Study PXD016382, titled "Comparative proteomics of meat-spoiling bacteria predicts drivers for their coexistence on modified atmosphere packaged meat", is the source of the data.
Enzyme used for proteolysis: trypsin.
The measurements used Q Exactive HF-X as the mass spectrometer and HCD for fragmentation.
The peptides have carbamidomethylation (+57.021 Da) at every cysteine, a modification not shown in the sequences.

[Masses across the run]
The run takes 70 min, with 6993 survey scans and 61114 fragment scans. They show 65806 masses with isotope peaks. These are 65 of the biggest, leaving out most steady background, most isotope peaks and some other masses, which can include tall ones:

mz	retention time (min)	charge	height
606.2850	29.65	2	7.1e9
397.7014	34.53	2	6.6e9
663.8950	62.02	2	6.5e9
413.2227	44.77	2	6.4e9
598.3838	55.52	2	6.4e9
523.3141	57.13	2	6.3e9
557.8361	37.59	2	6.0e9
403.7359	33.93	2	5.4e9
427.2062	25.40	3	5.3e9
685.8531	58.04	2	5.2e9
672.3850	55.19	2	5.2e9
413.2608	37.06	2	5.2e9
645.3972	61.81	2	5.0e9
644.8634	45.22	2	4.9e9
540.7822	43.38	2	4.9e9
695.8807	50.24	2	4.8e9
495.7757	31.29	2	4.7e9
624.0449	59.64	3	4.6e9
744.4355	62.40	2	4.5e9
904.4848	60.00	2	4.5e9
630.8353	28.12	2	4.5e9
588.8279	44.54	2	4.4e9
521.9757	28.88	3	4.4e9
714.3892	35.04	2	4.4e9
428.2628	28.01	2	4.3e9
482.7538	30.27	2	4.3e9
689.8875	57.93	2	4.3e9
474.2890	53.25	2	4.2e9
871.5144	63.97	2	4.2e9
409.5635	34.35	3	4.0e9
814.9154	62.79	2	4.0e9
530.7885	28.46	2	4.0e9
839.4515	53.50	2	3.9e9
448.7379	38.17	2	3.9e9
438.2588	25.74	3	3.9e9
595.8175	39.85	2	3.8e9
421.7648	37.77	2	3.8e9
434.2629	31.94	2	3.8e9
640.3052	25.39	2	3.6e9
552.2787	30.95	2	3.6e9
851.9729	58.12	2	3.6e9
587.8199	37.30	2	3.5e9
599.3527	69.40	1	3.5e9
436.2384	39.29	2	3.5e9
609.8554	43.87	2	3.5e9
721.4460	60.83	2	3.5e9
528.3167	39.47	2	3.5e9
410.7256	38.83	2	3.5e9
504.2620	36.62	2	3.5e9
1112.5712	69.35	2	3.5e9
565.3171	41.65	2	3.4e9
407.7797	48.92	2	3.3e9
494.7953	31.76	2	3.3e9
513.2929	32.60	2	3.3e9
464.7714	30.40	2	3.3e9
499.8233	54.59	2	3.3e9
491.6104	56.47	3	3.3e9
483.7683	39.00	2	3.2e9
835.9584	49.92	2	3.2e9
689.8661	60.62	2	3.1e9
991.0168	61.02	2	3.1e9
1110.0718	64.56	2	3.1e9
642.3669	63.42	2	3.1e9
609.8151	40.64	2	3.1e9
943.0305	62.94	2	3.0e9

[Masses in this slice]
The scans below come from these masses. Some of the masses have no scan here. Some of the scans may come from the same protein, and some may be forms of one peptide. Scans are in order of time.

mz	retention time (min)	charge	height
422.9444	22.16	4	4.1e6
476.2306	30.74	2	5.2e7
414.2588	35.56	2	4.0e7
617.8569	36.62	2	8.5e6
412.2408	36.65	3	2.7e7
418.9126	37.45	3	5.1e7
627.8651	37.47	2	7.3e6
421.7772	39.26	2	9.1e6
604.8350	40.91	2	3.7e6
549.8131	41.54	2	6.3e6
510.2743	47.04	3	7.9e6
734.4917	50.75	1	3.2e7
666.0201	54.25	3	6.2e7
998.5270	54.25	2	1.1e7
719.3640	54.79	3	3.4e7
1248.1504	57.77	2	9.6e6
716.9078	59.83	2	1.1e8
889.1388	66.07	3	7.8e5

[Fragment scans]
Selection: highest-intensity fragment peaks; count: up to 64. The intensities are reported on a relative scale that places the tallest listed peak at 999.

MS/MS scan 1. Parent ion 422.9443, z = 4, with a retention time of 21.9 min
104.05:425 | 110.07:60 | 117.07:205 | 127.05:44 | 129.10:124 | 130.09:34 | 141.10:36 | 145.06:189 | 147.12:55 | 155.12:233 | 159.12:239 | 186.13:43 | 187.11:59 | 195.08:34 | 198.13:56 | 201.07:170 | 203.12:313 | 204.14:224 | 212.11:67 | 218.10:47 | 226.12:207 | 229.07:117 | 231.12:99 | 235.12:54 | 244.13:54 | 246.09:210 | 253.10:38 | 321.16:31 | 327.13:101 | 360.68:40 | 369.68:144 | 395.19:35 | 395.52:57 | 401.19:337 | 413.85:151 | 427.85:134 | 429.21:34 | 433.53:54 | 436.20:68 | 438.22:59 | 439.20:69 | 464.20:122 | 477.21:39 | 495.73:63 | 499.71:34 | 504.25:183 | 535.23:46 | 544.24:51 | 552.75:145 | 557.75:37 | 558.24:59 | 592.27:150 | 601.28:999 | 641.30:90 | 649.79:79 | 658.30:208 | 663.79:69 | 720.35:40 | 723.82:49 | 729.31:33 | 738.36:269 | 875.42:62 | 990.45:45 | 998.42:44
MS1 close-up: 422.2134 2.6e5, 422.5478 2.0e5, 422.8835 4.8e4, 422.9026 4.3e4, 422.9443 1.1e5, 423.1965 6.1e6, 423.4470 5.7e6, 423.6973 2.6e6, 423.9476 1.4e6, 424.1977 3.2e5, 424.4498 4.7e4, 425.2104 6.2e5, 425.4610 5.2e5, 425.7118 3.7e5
Peptide: no reliable match

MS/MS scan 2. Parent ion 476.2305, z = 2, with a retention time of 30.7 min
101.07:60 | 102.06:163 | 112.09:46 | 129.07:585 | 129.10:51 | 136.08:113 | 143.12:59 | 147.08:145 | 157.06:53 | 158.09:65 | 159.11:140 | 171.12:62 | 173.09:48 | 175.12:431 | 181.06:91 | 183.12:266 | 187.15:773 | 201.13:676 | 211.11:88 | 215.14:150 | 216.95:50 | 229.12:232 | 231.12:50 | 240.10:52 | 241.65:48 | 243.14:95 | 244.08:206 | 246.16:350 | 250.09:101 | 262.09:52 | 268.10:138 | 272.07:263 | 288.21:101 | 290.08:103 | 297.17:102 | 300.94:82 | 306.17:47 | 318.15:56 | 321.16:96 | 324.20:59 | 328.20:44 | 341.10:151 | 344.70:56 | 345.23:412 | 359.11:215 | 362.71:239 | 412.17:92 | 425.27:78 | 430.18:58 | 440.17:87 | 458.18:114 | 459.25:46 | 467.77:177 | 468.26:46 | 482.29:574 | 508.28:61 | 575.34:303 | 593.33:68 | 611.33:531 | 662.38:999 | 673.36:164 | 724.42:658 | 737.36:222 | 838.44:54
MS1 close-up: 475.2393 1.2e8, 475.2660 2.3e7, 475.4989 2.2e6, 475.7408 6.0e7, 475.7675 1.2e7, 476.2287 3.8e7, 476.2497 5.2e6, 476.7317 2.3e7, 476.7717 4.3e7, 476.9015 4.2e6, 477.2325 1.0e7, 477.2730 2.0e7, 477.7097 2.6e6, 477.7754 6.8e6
Peptide: ECSVMVAR [almost certain, 99%]
Protein: N5-carboxyaminoimidazole ribonucleotide synthase (purK, A0A7Z8G6Q4)
Marked peaks:
101.07:60 = unassigned | 102.06:163 = a1 | 112.09:46 = immonium R-NH3 | 129.07:585 = unassigned | 129.10:51 = unassigned | 136.08:113 = unassigned | 143.12:59 = unassigned | 147.08:145 = unassigned | 157.06:53 = unassigned | 158.09:65 = y1-NH3 | 159.11:140 = unassigned | 171.12:62 = unassigned | 173.09:48 = unassigned | 175.12:431 = y1 | 181.06:91 = unassigned | 183.12:266 = unassigned | 187.15:773 = unassigned | 201.13:676 = unassigned | 211.11:88 = unassigned | 215.14:150 = unassigned | 216.95:50 = unassigned | 229.12:232 = unassigned | 231.12:50 = unassigned | 240.10:52 = unassigned | 241.65:48 = unassigned | 243.14:95 = unassigned | 244.08:206 = unassigned | 246.16:350 = y2 | 250.09:101 = unassigned | 262.09:52 = a2 | 268.10:138 = unassigned | 272.07:263 = b2-H2O | 288.21:101 = unassigned | 290.08:103 = b2 | 297.17:102 = unassigned | 300.94:82 = unassigned | 306.17:47 = unassigned | 318.15:56 = SVM internal | 321.16:96 = unassigned | 324.20:59 = unassigned | 328.20:44 = y3-NH3 | 341.10:151 = unassigned | 344.70:56 = unassigned | 345.23:412 = y3 | 359.11:215 = b3-H2O | 362.71:239 = unassigned | 412.17:92 = unassigned | 425.27:78 = unassigned | 430.18:58 = unassigned | 440.17:87 = unassigned | 458.18:114 = b4-H2O | 459.25:46 = y4-NH3 | 467.77:177 = unassigned | 468.26:46 = unassigned | 482.29:574 = unassigned | 508.28:61 = unassigned | 575.34:303 = y5 | 593.33:68 = unassigned | 611.33:531 = unassigned | 662.38:999 = y6 | 673.36:164 = unassigned | 724.42:658 = unassigned | 737.36:222 = unassigned | 838.44:54 = unassigned
Looks chimeric with: EVLEGHLR, 2+, precursor 476.77. Ions: b2 229.12, y2 288.21, y3 425.27, y4 482.29, y5 611.33, y6 724.42

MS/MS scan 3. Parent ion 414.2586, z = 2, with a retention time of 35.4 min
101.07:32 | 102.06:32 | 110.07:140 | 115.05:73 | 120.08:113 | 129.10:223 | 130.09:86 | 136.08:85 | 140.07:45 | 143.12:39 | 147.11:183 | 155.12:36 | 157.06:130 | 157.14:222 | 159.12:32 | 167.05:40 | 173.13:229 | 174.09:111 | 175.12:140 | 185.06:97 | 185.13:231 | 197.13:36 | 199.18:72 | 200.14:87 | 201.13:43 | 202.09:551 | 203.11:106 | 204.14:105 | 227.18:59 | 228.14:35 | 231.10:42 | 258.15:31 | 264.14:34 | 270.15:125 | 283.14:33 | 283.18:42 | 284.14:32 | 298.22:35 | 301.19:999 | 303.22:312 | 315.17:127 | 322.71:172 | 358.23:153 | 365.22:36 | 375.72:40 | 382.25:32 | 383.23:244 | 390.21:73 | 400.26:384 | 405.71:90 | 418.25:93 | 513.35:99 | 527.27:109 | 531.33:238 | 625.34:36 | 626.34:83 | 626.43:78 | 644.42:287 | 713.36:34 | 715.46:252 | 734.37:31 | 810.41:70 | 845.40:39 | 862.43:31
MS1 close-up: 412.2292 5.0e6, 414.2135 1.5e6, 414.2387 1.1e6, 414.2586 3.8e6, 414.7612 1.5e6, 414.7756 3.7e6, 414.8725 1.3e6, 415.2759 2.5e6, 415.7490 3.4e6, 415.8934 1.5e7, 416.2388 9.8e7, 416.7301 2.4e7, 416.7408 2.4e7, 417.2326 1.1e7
Peptide: SNLIVPGK [almost certain, 99%]
Protein: N5-carboxyaminoimidazole ribonucleotide synthase (purK, A0A7Z8G6Q4)
Marked peaks:
101.07:32 = unassigned | 102.06:32 = unassigned | 110.07:140 = unassigned | 115.05:73 = unassigned | 120.08:113 = unassigned | 129.10:223 = y1-H2O | 130.09:86 = y1-NH3 | 136.08:85 = unassigned | 140.07:45 = unassigned | 143.12:39 = unassigned | 147.11:183 = y1 | 155.12:36 = unassigned | 157.06:130 = unassigned | 157.14:222 = unassigned | 159.12:32 = unassigned | 167.05:40 = unassigned | 173.13:229 = unassigned | 174.09:111 = a2 | 175.12:140 = unassigned | 185.06:97 = b2-NH3 | 185.13:231 = unassigned | 197.13:36 = unassigned | 199.18:72 = unassigned | 200.14:87 = unassigned | 201.13:43 = unassigned | 202.09:551 = b2 | 203.11:106 = unassigned | 204.14:105 = y2 | 227.18:59 = unassigned | 228.14:35 = unassigned | 231.10:42 = unassigned | 258.15:31 = unassigned | 264.14:34 = unassigned | 270.15:125 = unassigned | 283.14:33 = unassigned | 283.18:42 = y3-H2O | 284.14:32 = unassigned | 298.22:35 = unassigned | 301.19:999 = y3 | 303.22:312 = unassigned | 315.17:127 = b3 | 322.71:172 = unassigned | 358.23:153 = unassigned | 365.22:36 = unassigned | 375.72:40 = unassigned | 382.25:32 = y4-H2O | 383.23:244 = y4-NH3 | 390.21:73 = unassigned | 400.26:384 = y4 | 405.71:90 = unassigned | 418.25:93 = unassigned | 513.35:99 = y5 | 527.27:109 = unassigned | 531.33:238 = unassigned | 625.34:36 = unassigned | 626.34:83 = unassigned | 626.43:78 = y6 | 644.42:287 = unassigned | 713.36:34 = unassigned | 715.46:252 = unassigned | 734.37:31 = unassigned | 810.41:70 = unassigned | 845.40:39 = unassigned | 862.43:31 = unassigned
Looks chimeric with: TESLPWHSAGR, 3+, precursor 414.21. Ions: y1 175.12, b2 231.10, y4 390.21, y5 527.27, y6 713.36, y7 810.41

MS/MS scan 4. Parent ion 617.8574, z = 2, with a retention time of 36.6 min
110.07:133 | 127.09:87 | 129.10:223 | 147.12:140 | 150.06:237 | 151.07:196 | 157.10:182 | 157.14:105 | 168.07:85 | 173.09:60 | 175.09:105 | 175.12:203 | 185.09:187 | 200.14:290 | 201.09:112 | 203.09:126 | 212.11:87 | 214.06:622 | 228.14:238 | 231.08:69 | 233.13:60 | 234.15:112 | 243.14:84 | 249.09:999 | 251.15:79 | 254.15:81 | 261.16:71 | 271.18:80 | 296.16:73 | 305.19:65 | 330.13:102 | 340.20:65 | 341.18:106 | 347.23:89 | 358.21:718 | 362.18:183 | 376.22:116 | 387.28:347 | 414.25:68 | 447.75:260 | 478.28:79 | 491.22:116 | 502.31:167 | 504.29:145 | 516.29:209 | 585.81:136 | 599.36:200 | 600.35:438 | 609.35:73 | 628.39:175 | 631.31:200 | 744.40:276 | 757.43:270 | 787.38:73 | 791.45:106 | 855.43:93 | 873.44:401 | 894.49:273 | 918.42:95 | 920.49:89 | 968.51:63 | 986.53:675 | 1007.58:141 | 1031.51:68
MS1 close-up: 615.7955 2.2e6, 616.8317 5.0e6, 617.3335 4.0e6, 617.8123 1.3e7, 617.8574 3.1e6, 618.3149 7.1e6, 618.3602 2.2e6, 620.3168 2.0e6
Peptide: NILHETIAPAR [almost certain, 99%]
Protein: N5-carboxyaminoimidazole ribonucleotide synthase (purK, A0A7Z8G6Q4)
Marked peaks:
110.07:133 = immonium H | 127.09:87 = unassigned | 129.10:223 = unassigned | 147.12:140 = unassigned | 150.06:237 = unassigned | 151.07:196 = unassigned | 157.10:182 = unassigned | 157.14:105 = unassigned | 168.07:85 = unassigned | 173.09:60 = unassigned | 175.09:105 = unassigned | 175.12:203 = y1 | 185.09:187 = unassigned | 200.14:290 = a2 | 201.09:112 = unassigned | 203.09:126 = unassigned | 212.11:87 = unassigned | 214.06:622 = unassigned | 228.14:238 = b2 | 231.08:69 = unassigned | 233.13:60 = unassigned | 234.15:112 = unassigned | 243.14:84 = unassigned | 249.09:999 = unassigned | 251.15:79 = unassigned | 254.15:81 = unassigned | 261.16:71 = unassigned | 271.18:80 = unassigned | 296.16:73 = unassigned | 305.19:65 = unassigned | 330.13:102 = unassigned | 340.20:65 = unassigned | 341.18:106 = unassigned | 347.23:89 = unassigned | 358.21:718 = unassigned | 362.18:183 = unassigned | 376.22:116 = unassigned | 387.28:347 = unassigned | 414.25:68 = y4 | 447.75:260 = y8++ | 478.28:79 = b4 | 491.22:116 = unassigned | 502.31:167 = unassigned | 504.29:145 = y9++ | 516.29:209 = unassigned | 585.81:136 = unassigned | 599.36:200 = unassigned | 600.35:438 = unassigned | 609.35:73 = p-NH3++ | 628.39:175 = y6 | 631.31:200 = unassigned | 744.40:276 = unassigned | 757.43:270 = y7 | 787.38:73 = unassigned | 791.45:106 = unassigned | 855.43:93 = unassigned | 873.44:401 = unassigned | 894.49:273 = y8 | 918.42:95 = unassigned | 920.49:89 = unassigned | 968.51:63 = unassigned | 986.53:675 = unassigned | 1007.58:141 = y9 | 1031.51:68 = unassigned
Looks chimeric with: TM[Oxidation]IELDGTPNK, 2+, precursor 617.81. Ions: y1 147.12, b2 249.09, y2 261.16, y3 358.21, b3 362.18, b4 491.22, y5 516.29, y6 631.31, y7 744.40, y8 873.44, y9 986.53

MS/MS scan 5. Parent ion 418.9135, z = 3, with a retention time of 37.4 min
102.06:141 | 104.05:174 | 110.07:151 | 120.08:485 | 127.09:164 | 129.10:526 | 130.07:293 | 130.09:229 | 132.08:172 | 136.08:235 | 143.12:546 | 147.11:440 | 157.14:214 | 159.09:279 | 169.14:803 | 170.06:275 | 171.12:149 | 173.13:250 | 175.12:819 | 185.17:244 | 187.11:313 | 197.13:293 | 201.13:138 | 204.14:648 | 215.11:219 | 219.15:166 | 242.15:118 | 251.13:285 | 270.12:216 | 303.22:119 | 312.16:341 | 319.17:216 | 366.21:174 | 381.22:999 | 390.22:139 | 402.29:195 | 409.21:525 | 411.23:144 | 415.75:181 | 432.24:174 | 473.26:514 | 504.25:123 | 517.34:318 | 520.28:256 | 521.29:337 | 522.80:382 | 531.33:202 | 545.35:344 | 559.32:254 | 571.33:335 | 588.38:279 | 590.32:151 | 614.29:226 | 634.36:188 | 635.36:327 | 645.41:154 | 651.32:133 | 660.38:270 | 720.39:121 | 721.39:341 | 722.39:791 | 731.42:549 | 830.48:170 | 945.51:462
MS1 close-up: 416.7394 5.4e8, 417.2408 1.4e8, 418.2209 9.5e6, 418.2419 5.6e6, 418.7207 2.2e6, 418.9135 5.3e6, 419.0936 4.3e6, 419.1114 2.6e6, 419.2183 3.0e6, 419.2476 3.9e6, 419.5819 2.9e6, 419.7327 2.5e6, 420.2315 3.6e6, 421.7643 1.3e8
Peptide: IPVDVAEEVKR [almost certain, 99%]
Protein: N5-carboxyaminoimidazole ribonucleotide synthase (purK, A0A7Z8G6Q4)
Marked peaks:
102.06:141 = immonium E | 104.05:174 = unassigned | 110.07:151 = unassigned | 120.08:485 = unassigned | 127.09:164 = unassigned | 129.10:526 = unassigned | 130.07:293 = unassigned | 130.09:229 = unassigned | 132.08:172 = unassigned | 136.08:235 = unassigned | 143.12:546 = unassigned | 147.11:440 = unassigned | 157.14:214 = unassigned | 159.09:279 = unassigned | 169.14:803 = unassigned | 170.06:275 = unassigned | 171.12:149 = unassigned | 173.13:250 = unassigned | 175.12:819 = y1 | 185.17:244 = unassigned | 187.11:313 = unassigned | 197.13:293 = unassigned | 201.13:138 = unassigned | 204.14:648 = unassigned | 215.11:219 = unassigned | 219.15:166 = unassigned | 242.15:118 = unassigned | 251.13:285 = unassigned | 270.12:216 = unassigned | 303.22:119 = y2 | 312.16:341 = unassigned | 319.17:216 = unassigned | 366.21:174 = y6++ | 381.22:999 = y10+++ | 390.22:139 = unassigned | 402.29:195 = y3 | 409.21:525 = unassigned | 411.23:144 = unassigned | 415.75:181 = y7++ | 432.24:174 = unassigned | 473.26:514 = y8++ | 504.25:123 = unassigned | 517.34:318 = unassigned | 520.28:256 = unassigned | 521.29:337 = unassigned | 522.80:382 = y9++ | 531.33:202 = y4 | 545.35:344 = unassigned | 559.32:254 = unassigned | 571.33:335 = y10++ | 588.38:279 = unassigned | 590.32:151 = unassigned | 614.29:226 = unassigned | 634.36:188 = unassigned | 635.36:327 = unassigned | 645.41:154 = unassigned | 651.32:133 = unassigned | 660.38:270 = y5 | 720.39:121 = unassigned | 721.39:341 = unassigned | 722.39:791 = unassigned | 731.42:549 = y6 | 830.48:170 = y7 | 945.51:462 = y8

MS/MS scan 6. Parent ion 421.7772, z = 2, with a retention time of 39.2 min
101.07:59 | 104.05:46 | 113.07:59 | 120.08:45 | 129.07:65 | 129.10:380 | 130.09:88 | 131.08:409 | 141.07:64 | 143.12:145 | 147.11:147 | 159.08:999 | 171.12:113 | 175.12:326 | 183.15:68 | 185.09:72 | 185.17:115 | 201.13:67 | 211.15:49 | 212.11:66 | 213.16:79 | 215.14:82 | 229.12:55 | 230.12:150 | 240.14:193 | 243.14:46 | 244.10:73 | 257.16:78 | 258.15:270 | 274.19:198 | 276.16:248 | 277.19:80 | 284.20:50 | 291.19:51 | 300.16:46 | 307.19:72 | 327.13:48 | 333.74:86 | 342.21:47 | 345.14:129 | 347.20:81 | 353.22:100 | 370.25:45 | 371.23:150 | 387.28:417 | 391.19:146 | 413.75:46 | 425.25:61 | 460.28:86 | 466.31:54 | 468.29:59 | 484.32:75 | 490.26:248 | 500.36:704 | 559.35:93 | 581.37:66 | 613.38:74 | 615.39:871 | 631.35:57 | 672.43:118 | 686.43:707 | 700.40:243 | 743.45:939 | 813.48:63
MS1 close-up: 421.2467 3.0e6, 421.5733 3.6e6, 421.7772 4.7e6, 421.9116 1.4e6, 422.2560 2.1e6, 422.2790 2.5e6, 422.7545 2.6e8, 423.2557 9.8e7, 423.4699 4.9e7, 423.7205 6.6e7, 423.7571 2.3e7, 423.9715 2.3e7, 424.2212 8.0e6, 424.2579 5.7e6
Peptide: VAIVIAEK [almost certain, 99%]
Protein: N5-carboxyaminoimidazole ribonucleotide synthase (purK, A0A7Z8G6Q4)
Marked peaks:
101.07:59 = unassigned | 104.05:46 = unassigned | 113.07:59 = unassigned | 120.08:45 = unassigned | 129.07:65 = unassigned | 129.10:380 = y1-H2O | 130.09:88 = y1-NH3 | 131.08:409 = unassigned | 141.07:64 = unassigned | 143.12:145 = a2 | 147.11:147 = y1 | 159.08:999 = unassigned | 171.12:113 = b2 | 175.12:326 = unassigned | 183.15:68 = unassigned | 185.09:72 = unassigned | 185.17:115 = unassigned | 201.13:67 = unassigned | 211.15:49 = unassigned | 212.11:66 = unassigned | 213.16:79 = unassigned | 215.14:82 = unassigned | 229.12:55 = unassigned | 230.12:150 = unassigned | 240.14:193 = unassigned | 243.14:46 = unassigned | 244.10:73 = unassigned | 257.16:78 = unassigned | 258.15:270 = y2-H2O | 274.19:198 = unassigned | 276.16:248 = y2 | 277.19:80 = unassigned | 284.20:50 = b3 | 291.19:51 = unassigned | 300.16:46 = unassigned | 307.19:72 = unassigned | 327.13:48 = unassigned | 333.74:86 = unassigned | 342.21:47 = unassigned | 345.14:129 = unassigned | 347.20:81 = y3 | 353.22:100 = unassigned | 370.25:45 = unassigned | 371.23:150 = unassigned | 387.28:417 = unassigned | 391.19:146 = unassigned | 413.75:46 = unassigned | 425.25:61 = unassigned | 460.28:86 = y4 | 466.31:54 = unassigned | 468.29:59 = unassigned | 484.32:75 = unassigned | 490.26:248 = unassigned | 500.36:704 = unassigned | 559.35:93 = y5 | 581.37:66 = unassigned | 613.38:74 = unassigned | 615.39:871 = unassigned | 631.35:57 = unassigned | 672.43:118 = y6 | 686.43:707 = unassigned | 700.40:243 = unassigned | 743.45:939 = unassigned | 813.48:63 = unassigned
Looks chimeric with: TGADLLVR, 2+, precursor 422.75. Ions: b2 159.08, y1 175.12, b3 230.12, y2 274.19, b4 345.14, y3 387.28, y4 500.36, y5 615.39, y6 686.43, y7 743.45

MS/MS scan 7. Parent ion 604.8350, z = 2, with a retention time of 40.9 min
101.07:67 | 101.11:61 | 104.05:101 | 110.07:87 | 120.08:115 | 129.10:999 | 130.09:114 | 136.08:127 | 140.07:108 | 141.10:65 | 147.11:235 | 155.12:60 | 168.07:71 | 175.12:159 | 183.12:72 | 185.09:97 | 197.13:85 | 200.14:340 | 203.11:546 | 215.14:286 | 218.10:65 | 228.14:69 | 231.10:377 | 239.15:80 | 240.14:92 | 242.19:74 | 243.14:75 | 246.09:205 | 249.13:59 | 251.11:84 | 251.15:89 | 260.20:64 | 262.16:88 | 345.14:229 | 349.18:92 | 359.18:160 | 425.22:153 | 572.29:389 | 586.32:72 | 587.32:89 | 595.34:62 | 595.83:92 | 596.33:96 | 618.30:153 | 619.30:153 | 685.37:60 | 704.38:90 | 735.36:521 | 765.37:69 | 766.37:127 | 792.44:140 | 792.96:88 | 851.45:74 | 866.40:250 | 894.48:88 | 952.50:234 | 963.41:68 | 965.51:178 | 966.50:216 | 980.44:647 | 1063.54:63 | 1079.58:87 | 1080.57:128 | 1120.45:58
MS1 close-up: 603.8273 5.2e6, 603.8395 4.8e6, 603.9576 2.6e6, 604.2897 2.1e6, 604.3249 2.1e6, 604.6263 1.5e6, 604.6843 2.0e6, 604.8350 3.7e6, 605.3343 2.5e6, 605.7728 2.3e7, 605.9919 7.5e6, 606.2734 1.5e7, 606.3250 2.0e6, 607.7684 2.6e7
Peptide: KQTFSWNGLK [highly likely, 90%]
Protein: Antiholin LrgA (CKN69_10145, A0A2R8A0A0)
Marked peaks:
101.07:67 = immonium Q | 101.11:61 = a1 | 104.05:101 = unassigned | 110.07:87 = unassigned | 120.08:115 = immonium F | 129.10:999 = y1-H2O | 130.09:114 = y1-NH3 | 136.08:127 = unassigned | 140.07:108 = unassigned | 141.10:65 = unassigned | 147.11:235 = y1 | 155.12:60 = unassigned | 168.07:71 = unassigned | 175.12:159 = unassigned | 183.12:72 = unassigned | 185.09:97 = unassigned | 197.13:85 = unassigned | 200.14:340 = unassigned | 203.11:546 = unassigned | 215.14:286 = unassigned | 218.10:65 = unassigned | 228.14:69 = unassigned | 231.10:377 = unassigned | 239.15:80 = b2-H2O | 240.14:92 = b2-NH3 | 242.19:74 = y2-H2O | 243.14:75 = unassigned | 246.09:205 = unassigned | 249.13:59 = unassigned | 251.11:84 = unassigned | 251.15:89 = unassigned | 260.20:64 = y2 | 262.16:88 = unassigned | 345.14:229 = unassigned | 349.18:92 = unassigned | 359.18:160 = unassigned | 425.22:153 = unassigned | 572.29:389 = unassigned | 586.32:72 = unassigned | 587.32:89 = unassigned | 595.34:62 = unassigned | 595.83:92 = p-H2O++ | 596.33:96 = p-NH3++ | 618.30:153 = unassigned | 619.30:153 = unassigned | 685.37:60 = unassigned | 704.38:90 = y6 | 735.36:521 = unassigned | 765.37:69 = unassigned | 766.37:127 = unassigned | 792.44:140 = unassigned | 792.96:88 = unassigned | 851.45:74 = y7 | 866.40:250 = unassigned | 894.48:88 = unassigned | 952.50:234 = y8 | 963.41:68 = unassigned | 965.51:178 = unassigned | 966.50:216 = unassigned | 980.44:647 = unassigned | 1063.54:63 = y9-NH3 | 1079.58:87 = unassigned | 1080.57:128 = y9 | 1120.45:58 = unassigned
Looks chimeric with: TENMYFYSR, 2+, precursor 605.77. Ions: y1 175.12, b2 231.10, y2 262.16, b3 345.14, y3 425.22, y4 572.29, y5 735.36, y6 866.40, y7 980.44

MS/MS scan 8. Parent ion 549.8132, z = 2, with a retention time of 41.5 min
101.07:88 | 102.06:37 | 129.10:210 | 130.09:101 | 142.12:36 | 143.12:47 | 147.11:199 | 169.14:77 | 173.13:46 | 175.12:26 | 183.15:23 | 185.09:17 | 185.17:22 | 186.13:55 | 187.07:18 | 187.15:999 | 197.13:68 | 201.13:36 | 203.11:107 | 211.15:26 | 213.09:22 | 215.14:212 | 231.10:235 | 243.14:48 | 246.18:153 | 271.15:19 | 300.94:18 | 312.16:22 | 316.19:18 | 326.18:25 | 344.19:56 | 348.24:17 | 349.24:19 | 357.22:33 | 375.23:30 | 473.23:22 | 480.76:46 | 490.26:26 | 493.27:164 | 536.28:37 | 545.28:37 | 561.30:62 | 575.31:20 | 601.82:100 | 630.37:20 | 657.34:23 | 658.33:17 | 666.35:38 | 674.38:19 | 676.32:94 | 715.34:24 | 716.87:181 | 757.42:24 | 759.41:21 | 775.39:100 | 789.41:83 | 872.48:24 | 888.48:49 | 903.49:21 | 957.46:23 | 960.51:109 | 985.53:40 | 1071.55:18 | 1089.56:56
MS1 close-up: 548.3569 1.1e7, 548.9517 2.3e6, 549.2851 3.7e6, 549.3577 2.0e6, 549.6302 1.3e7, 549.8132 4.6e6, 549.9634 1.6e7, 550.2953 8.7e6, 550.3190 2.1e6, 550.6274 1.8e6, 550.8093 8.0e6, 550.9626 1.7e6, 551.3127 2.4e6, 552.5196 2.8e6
Relative to scan 5, the neutral mass is about 156.11 Da lighter. Moved by the same mass: that scan's y2 to 147.11 (y1 here), y3 to 246.18 (y2 here), y4 to 375.23 (y3 here), y6 to 575.31 (y5 here), y7 to 674.38 (y6 here).
Peptide: IPVDVAEEVK [almost certain, 99%]
Protein: N5-carboxyaminoimidazole ribonucleotide synthase (purK, A0A7Z8G6Q4)
Marked peaks:
101.07:88 = unassigned | 102.06:37 = immonium E | 129.10:210 = y1-H2O | 130.09:101 = y1-NH3 | 142.12:36 = unassigned | 143.12:47 = unassigned | 147.11:199 = y1 | 169.14:77 = unassigned | 173.13:46 = unassigned | 175.12:26 = unassigned | 183.15:23 = a2 | 185.09:17 = unassigned | 185.17:22 = unassigned | 186.13:55 = unassigned | 187.07:18 = unassigned | 187.15:999 = unassigned | 197.13:68 = unassigned | 201.13:36 = unassigned | 203.11:107 = unassigned | 211.15:26 = b2 | 213.09:22 = unassigned | 215.14:212 = unassigned | 231.10:235 = unassigned | 243.14:48 = unassigned | 246.18:153 = y2 | 271.15:19 = unassigned | 300.94:18 = unassigned | 312.16:22 = PVD internal | 316.19:18 = unassigned | 326.18:25 = unassigned | 344.19:56 = unassigned | 348.24:17 = unassigned | 349.24:19 = unassigned | 357.22:33 = y3-H2O | 375.23:30 = y3 | 473.23:22 = unassigned | 480.76:46 = unassigned | 490.26:26 = unassigned | 493.27:164 = y9++ | 536.28:37 = unassigned | 545.28:37 = unassigned | 561.30:62 = unassigned | 575.31:20 = y5 | 601.82:100 = unassigned | 630.37:20 = unassigned | 657.34:23 = unassigned | 658.33:17 = unassigned | 666.35:38 = unassigned | 674.38:19 = y6 | 676.32:94 = unassigned | 715.34:24 = unassigned | 716.87:181 = unassigned | 757.42:24 = unassigned | 759.41:21 = unassigned | 775.39:100 = unassigned | 789.41:83 = y7 | 872.48:24 = unassigned | 888.48:49 = y8 | 903.49:21 = unassigned | 957.46:23 = unassigned | 960.51:109 = unassigned | 985.53:40 = y9 | 1071.55:18 = unassigned | 1089.56:56 = unassigned
Looks chimeric with: TLTELEGKVDADEVK, 3+, precursor 549.63. Ions: b2 215.14, b3 316.19, y4 490.26, y5 561.30, y6 676.32, y7 775.39, b8 872.48, y8 903.49, y9 960.51, y10 1089.56

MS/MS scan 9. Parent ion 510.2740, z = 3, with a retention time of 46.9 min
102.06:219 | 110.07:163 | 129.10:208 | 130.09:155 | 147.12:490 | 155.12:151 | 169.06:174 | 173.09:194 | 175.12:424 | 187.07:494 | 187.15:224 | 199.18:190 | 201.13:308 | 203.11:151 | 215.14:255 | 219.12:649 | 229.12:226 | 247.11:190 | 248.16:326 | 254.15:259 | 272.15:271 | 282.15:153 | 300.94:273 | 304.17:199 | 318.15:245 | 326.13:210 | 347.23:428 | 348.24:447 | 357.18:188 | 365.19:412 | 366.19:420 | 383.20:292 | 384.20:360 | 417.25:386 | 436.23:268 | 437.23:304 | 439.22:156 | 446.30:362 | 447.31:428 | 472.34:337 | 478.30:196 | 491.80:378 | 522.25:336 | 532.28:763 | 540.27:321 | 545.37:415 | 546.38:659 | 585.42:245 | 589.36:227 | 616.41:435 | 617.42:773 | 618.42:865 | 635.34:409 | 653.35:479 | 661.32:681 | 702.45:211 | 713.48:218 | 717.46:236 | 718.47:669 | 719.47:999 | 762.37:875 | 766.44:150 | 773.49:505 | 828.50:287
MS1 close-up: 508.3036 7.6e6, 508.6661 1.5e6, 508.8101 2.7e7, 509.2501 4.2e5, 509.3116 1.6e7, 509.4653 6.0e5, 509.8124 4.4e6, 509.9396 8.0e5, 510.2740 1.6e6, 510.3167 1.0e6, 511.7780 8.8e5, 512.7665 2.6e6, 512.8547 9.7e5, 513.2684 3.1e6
Peptide: MGHITILTEDIER isolated at M+1 [almost certain, 99%]
Protein: N5-carboxyaminoimidazole ribonucleotide synthase (purK, A0A7Z8G6Q4)
Marked peaks:
102.06:219 = immonium E | 110.07:163 = immonium H | 129.10:208 = unassigned | 130.09:155 = unassigned | 147.12:490 = unassigned | 155.12:151 = unassigned | 169.06:174 = unassigned | 173.09:194 = unassigned | 175.12:424 = y1 | 187.07:494 = unassigned | 187.15:224 = unassigned | 199.18:190 = unassigned | 201.13:308 = unassigned | 203.11:151 = unassigned | 215.14:255 = unassigned | 219.12:649 = unassigned | 229.12:226 = unassigned | 247.11:190 = unassigned | 248.16:326 = unassigned | 254.15:259 = unassigned | 272.15:271 = unassigned | 282.15:153 = unassigned | 300.94:273 = unassigned | 304.17:199 = y2 | 318.15:245 = unassigned | 326.13:210 = b3 | 347.23:428 = unassigned | 348.24:447 = unassigned | 357.18:188 = unassigned | 365.19:412 = unassigned | 366.19:420 = unassigned | 383.20:292 = unassigned | 384.20:360 = unassigned | 417.25:386 = y3 | 436.23:268 = unassigned | 437.23:304 = unassigned | 439.22:156 = b4 | 446.30:362 = unassigned | 447.31:428 = unassigned | 472.34:337 = unassigned | 478.30:196 = unassigned | 491.80:378 = unassigned | 522.25:336 = b5-H2O | 532.28:763 = y4 | 540.27:321 = b5 | 545.37:415 = unassigned | 546.38:659 = unassigned | 585.42:245 = unassigned | 589.36:227 = unassigned | 616.41:435 = unassigned | 617.42:773 = unassigned | 618.42:865 = unassigned | 635.34:409 = b6-H2O | 653.35:479 = b6 | 661.32:681 = y5 | 702.45:211 = unassigned | 713.48:218 = unassigned | 717.46:236 = unassigned | 718.47:669 = unassigned | 719.47:999 = unassigned | 762.37:875 = y6 | 766.44:150 = b7 | 773.49:505 = unassigned | 828.50:287 = unassigned

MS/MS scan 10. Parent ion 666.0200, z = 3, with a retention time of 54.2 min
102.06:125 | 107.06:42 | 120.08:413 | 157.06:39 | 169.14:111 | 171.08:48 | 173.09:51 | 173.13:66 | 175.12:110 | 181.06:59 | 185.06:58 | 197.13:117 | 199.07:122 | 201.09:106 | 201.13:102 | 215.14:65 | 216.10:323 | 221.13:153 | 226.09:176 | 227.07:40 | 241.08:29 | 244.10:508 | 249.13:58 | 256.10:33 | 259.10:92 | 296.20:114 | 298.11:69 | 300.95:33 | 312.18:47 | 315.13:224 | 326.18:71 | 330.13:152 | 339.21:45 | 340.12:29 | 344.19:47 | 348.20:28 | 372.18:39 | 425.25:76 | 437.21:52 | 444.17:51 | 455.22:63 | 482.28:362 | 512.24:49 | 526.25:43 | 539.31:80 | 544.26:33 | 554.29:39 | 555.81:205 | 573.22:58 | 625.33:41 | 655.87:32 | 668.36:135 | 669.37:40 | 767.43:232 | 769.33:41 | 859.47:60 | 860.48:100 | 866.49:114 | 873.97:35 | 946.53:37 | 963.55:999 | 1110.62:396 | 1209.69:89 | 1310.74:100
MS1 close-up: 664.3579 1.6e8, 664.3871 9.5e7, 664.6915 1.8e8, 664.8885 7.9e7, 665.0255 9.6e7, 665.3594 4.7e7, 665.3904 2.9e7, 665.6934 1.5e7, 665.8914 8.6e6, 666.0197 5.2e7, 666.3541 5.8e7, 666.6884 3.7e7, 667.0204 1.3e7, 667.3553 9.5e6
Peptide: NEAEEITVFPVVENLHR [almost certain, 99%]
Protein: N5-carboxyaminoimidazole ribonucleotide synthase (purK, A0A7Z8G6Q4)
Marked peaks:
102.06:125 = immonium E | 107.06:42 = unassigned | 120.08:413 = immonium F | 157.06:39 = unassigned | 169.14:111 = PV-CO internal | 171.08:48 = unassigned | 173.09:51 = EA-CO internal | 173.13:66 = TV-CO internal | 175.12:110 = y1 | 181.06:59 = unassigned | 185.06:58 = unassigned | 197.13:117 = PV internal | 199.07:122 = unassigned | 201.09:106 = EA internal | 201.13:102 = TV internal | 215.14:65 = IT internal | 216.10:323 = a2 | 221.13:153 = unassigned | 226.09:176 = b2-H2O | 227.07:40 = b2-NH3 | 241.08:29 = EE-H2O internal | 244.10:508 = b2 | 249.13:58 = unassigned | 256.10:33 = unassigned | 259.10:92 = EE internal | 296.20:114 = PVV internal | 298.11:69 = b3-NH3 | 300.95:33 = unassigned | 312.18:47 = y2 | 315.13:224 = b3 | 326.18:71 = EIT-H2O internal | 330.13:152 = EAE internal | 339.21:45 = unassigned | 340.12:29 = unassigned | 344.19:47 = EIT internal | 348.20:28 = TVF internal | 372.18:39 = EEI internal | 425.25:76 = PVVE internal | 437.21:52 = unassigned | 444.17:51 = b4 | 455.22:63 = unassigned | 482.28:362 = y8++ | 512.24:49 = unassigned | 526.25:43 = unassigned | 539.31:80 = y4 | 544.26:33 = unassigned | 554.29:39 = unassigned | 555.81:205 = y9++ | 573.22:58 = b5 | 625.33:41 = unassigned | 655.87:32 = y11++ | 668.36:135 = y5 | 669.37:40 = unassigned | 767.43:232 = y6 | 769.33:41 = unassigned | 859.47:60 = unassigned | 860.48:100 = unassigned | 866.49:114 = y7 | 873.97:35 = unassigned | 946.53:37 = y8-NH3 | 963.55:999 = y8 | 1110.62:396 = y9 | 1209.69:89 = y10 | 1310.74:100 = y11

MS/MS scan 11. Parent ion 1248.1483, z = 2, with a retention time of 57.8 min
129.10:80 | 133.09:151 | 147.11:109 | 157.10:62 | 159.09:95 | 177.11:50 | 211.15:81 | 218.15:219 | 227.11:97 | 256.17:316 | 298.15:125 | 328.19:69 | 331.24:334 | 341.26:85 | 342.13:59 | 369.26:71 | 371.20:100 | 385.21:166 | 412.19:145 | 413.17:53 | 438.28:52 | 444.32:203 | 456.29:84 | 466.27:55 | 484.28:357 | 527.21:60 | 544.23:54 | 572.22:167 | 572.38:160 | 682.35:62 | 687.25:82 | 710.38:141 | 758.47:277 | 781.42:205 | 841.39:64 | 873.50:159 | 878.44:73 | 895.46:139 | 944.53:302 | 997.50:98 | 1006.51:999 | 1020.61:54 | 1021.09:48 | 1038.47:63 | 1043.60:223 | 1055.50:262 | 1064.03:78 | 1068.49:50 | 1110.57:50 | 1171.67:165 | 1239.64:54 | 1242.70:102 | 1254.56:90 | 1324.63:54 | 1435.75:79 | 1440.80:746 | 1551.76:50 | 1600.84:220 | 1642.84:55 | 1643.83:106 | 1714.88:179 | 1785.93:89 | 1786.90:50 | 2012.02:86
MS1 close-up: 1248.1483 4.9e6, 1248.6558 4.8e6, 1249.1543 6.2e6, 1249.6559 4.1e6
Peptide: VGVLDPEANCPTAQVADWQIIAK [almost certain, 99%]
Protein: N5-carboxyaminoimidazole ribonucleotide synthase (purK, A0A7Z8G6Q4)
Marked peaks:
129.10:80 = a2 | 133.09:151 = unassigned | 147.11:109 = y1 | 157.10:62 = b2 | 159.09:95 = immonium W | 177.11:50 = unassigned | 211.15:81 = unassigned | 218.15:219 = y2 | 227.11:97 = PE internal | 256.17:316 = b3 | 298.15:125 = PEA internal | 328.19:69 = VLD internal | 331.24:334 = y3 | 341.26:85 = a4 | 342.13:59 = DPE internal | 369.26:71 = b4 | 371.20:100 = unassigned | 385.21:166 = GVLD internal | 412.19:145 = PEAN internal | 413.17:53 = unassigned | 438.28:52 = unassigned | 444.32:203 = y4 | 456.29:84 = a5 | 466.27:55 = b5-H2O | 484.28:357 = b5 | 527.21:60 = unassigned | 544.23:54 = unassigned | 572.22:167 = PEANC internal | 572.38:160 = y5 | 682.35:62 = unassigned | 687.25:82 = unassigned | 710.38:141 = b7 | 758.47:277 = y6 | 781.42:205 = b8 | 841.39:64 = unassigned | 873.50:159 = y7 | 878.44:73 = b9-NH3 | 895.46:139 = b9 | 944.53:302 = y8 | 997.50:98 = y18-H2O++ | 1006.51:999 = y18++ | 1020.61:54 = unassigned | 1021.09:48 = unassigned | 1038.47:63 = b10-NH3 | 1043.60:223 = y9 | 1055.50:262 = b10 | 1064.03:78 = y19++ | 1068.49:50 = unassigned | 1110.57:50 = unassigned | 1171.67:165 = y10 | 1239.64:54 = p-NH3++ | 1242.70:102 = y11 | 1254.56:90 = unassigned | 1324.63:54 = b13 | 1435.75:79 = unassigned | 1440.80:746 = y13 | 1551.76:50 = b15 | 1600.84:220 = y14 | 1642.84:55 = unassigned | 1643.83:106 = unassigned | 1714.88:179 = y15 | 1785.93:89 = y16 | 1786.90:50 = unassigned | 2012.02:86 = y18

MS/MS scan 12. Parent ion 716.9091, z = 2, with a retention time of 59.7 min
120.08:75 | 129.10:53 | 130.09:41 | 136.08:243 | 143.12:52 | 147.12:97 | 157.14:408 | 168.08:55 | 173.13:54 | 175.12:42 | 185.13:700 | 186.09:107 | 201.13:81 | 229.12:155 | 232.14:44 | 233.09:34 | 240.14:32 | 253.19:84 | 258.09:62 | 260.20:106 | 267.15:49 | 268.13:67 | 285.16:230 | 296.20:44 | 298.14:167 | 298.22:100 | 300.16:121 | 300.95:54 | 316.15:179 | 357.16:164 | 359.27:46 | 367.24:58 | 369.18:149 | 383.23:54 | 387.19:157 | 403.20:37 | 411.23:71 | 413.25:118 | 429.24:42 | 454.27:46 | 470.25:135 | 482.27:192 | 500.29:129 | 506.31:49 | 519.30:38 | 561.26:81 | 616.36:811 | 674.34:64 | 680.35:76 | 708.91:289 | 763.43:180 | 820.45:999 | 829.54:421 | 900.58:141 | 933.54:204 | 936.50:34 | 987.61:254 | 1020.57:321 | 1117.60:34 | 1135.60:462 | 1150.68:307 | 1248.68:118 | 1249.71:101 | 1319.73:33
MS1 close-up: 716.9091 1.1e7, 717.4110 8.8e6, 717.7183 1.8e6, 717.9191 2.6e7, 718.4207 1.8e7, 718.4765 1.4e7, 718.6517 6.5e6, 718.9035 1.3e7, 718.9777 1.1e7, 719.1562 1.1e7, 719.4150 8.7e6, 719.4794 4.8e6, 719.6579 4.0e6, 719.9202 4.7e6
Peptide: LAIDSIGFPCVLK [almost certain, 99%]
Protein: N5-carboxyaminoimidazole ribonucleotide synthase (purK, A0A7Z8G6Q4)
Marked peaks:
120.08:75 = immonium F | 129.10:53 = y1-H2O | 130.09:41 = y1-NH3 | 136.08:243 = unassigned | 143.12:52 = unassigned | 147.12:97 = y1 | 157.14:408 = a2 | 168.08:55 = unassigned | 173.13:54 = SI-CO internal | 175.12:42 = unassigned | 185.13:700 = b2 | 186.09:107 = unassigned | 201.13:81 = SI internal | 229.12:155 = ID internal | 232.14:44 = unassigned | 233.09:34 = unassigned | 240.14:32 = unassigned | 253.19:84 = unassigned | 258.09:62 = PC internal | 260.20:106 = y2 | 267.15:49 = unassigned | 268.13:67 = unassigned | 285.16:230 = unassigned | 296.20:44 = unassigned | 298.14:167 = IDS-H2O internal | 298.22:100 = b3 | 300.16:121 = AID internal | 300.95:54 = unassigned | 316.15:179 = IDS internal | 357.16:164 = PCV internal | 359.27:46 = y3 | 367.24:58 = unassigned | 369.18:149 = unassigned | 383.23:54 = unassigned | 387.19:157 = AIDS internal | 403.20:37 = unassigned | 411.23:71 = unassigned | 413.25:118 = b4 | 429.24:42 = IDSI internal | 454.27:46 = unassigned | 470.25:135 = PCVL internal | 482.27:192 = b5-H2O | 500.29:129 = unassigned | 506.31:49 = unassigned | 519.30:38 = y4 | 561.26:81 = unassigned | 616.36:811 = y5 | 674.34:64 = unassigned | 680.35:76 = unassigned | 708.91:289 = unassigned | 763.43:180 = y6 | 820.45:999 = y7 | 829.54:421 = unassigned | 900.58:141 = unassigned | 933.54:204 = y8 | 936.50:34 = unassigned | 987.61:254 = unassigned | 1020.57:321 = y9 | 1117.60:34 = unassigned | 1135.60:462 = y10 | 1150.68:307 = unassigned | 1248.68:118 = y11 | 1249.71:101 = unassigned | 1319.73:33 = y12

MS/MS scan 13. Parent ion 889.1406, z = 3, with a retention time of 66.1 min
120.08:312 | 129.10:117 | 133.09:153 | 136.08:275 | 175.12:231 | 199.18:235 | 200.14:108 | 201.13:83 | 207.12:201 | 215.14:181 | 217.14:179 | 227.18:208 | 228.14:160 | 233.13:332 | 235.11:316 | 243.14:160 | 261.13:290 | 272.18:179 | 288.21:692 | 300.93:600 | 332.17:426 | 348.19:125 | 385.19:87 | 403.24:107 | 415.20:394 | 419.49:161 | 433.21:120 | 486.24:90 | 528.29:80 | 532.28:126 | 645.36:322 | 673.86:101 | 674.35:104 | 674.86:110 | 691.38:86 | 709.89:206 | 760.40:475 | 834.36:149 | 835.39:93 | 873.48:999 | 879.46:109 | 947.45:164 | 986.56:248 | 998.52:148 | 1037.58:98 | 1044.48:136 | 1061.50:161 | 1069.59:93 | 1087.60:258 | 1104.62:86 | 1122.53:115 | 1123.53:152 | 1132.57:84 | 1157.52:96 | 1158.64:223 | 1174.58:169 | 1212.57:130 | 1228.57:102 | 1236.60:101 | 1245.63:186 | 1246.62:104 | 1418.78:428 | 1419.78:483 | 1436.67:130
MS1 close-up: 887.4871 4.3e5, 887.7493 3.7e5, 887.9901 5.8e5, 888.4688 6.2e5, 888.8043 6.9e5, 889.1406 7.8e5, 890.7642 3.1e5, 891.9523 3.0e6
Peptide: AYLEENNINIAPYATIIDLEDIR isolated at M+2 [almost certain, 99%]
Protein: N5-carboxyaminoimidazole ribonucleotide synthase (purK, A0A7Z8G6Q4)
Marked peaks:
120.08:312 = unassigned | 129.10:117 = unassigned | 133.09:153 = unassigned | 136.08:275 = immonium Y | 175.12:231 = y1 | 199.18:235 = II-CO internal | 200.14:108 = NI-CO internal | 201.13:83 = unassigned | 207.12:201 = a2 | 215.14:181 = TI internal | 217.14:179 = unassigned | 227.18:208 = II internal | 228.14:160 = NI internal | 233.13:332 = PY-CO internal | 235.11:316 = b2 | 243.14:160 = LE internal | 261.13:290 = PY internal | 272.18:179 = unassigned | 288.21:692 = y2 | 300.93:600 = unassigned | 332.17:426 = APY internal | 348.19:125 = b3 | 385.19:87 = unassigned | 403.24:107 = y3 | 415.20:394 = unassigned | 419.49:161 = unassigned | 433.21:120 = PYAT internal | 486.24:90 = unassigned | 528.29:80 = unassigned | 532.28:126 = y4 | 645.36:322 = y5 | 673.86:101 = unassigned | 674.35:104 = unassigned | 674.86:110 = unassigned | 691.38:86 = unassigned | 709.89:206 = y12++ | 760.40:475 = y6 | 834.36:149 = b7 | 835.39:93 = unassigned | 873.48:999 = y7 | 879.46:109 = unassigned | 947.45:164 = b8 | 986.56:248 = y8 | 998.52:148 = unassigned | 1037.58:98 = unassigned | 1044.48:136 = b9-NH3 | 1061.50:161 = b9 | 1069.59:93 = y9-H2O | 1087.60:258 = y9 | 1104.62:86 = unassigned | 1122.53:115 = unassigned | 1123.53:152 = unassigned | 1132.57:84 = unassigned | 1157.52:96 = unassigned | 1158.64:223 = y10 | 1174.58:169 = b10 | 1212.57:130 = unassigned | 1228.57:102 = b11-NH3 | 1236.60:101 = unassigned | 1245.63:186 = b11 | 1246.62:104 = unassigned | 1418.78:428 = y12 | 1419.78:483 = y12 iso1 | 1436.67:130 = unassigned

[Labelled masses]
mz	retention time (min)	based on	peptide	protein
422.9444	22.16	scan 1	unlabelled	-
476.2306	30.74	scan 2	ECSVMVAR	purK
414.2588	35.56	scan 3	SNLIVPGK	purK
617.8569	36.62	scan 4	NILHETIAPAR	purK
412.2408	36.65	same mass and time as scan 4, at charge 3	NILHETIAPAR	purK
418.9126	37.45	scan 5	IPVDVAEEVKR	purK
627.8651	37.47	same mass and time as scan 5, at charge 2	IPVDVAEEVKR	purK
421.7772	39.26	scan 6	VAIVIAEK	purK
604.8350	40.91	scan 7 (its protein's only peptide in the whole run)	KQTFSWNGLK	Antiholin LrgA (A0A2R8A0A0) (rests on one peptide)
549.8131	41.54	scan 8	IPVDVAEEVK	purK
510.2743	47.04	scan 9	MGHITILTEDIER isolated at M+1	purK
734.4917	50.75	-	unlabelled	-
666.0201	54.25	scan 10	NEAEEITVFPVVENLHR	purK
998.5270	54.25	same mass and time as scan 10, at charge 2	NEAEEITVFPVVENLHR	purK
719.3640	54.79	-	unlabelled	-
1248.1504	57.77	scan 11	VGVLDPEANCPTAQVADWQIIAK	purK
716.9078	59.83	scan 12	LAIDSIGFPCVLK	purK
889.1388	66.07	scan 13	AYLEENNINIAPYATIIDLEDIR isolated at M+2	purK

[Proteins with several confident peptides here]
- Scans 2, 3, 4, 5, 6, 8, 9, 10, 11, 12 and 13: 11 peptides of N5-carboxyaminoimidazole ribonucleotide synthase (purK, A0A7Z8G6Q4). These scans cover residues 2-9, 34-56, 112-147, 190-214, 216-245 and 349-361 of its 373 residues.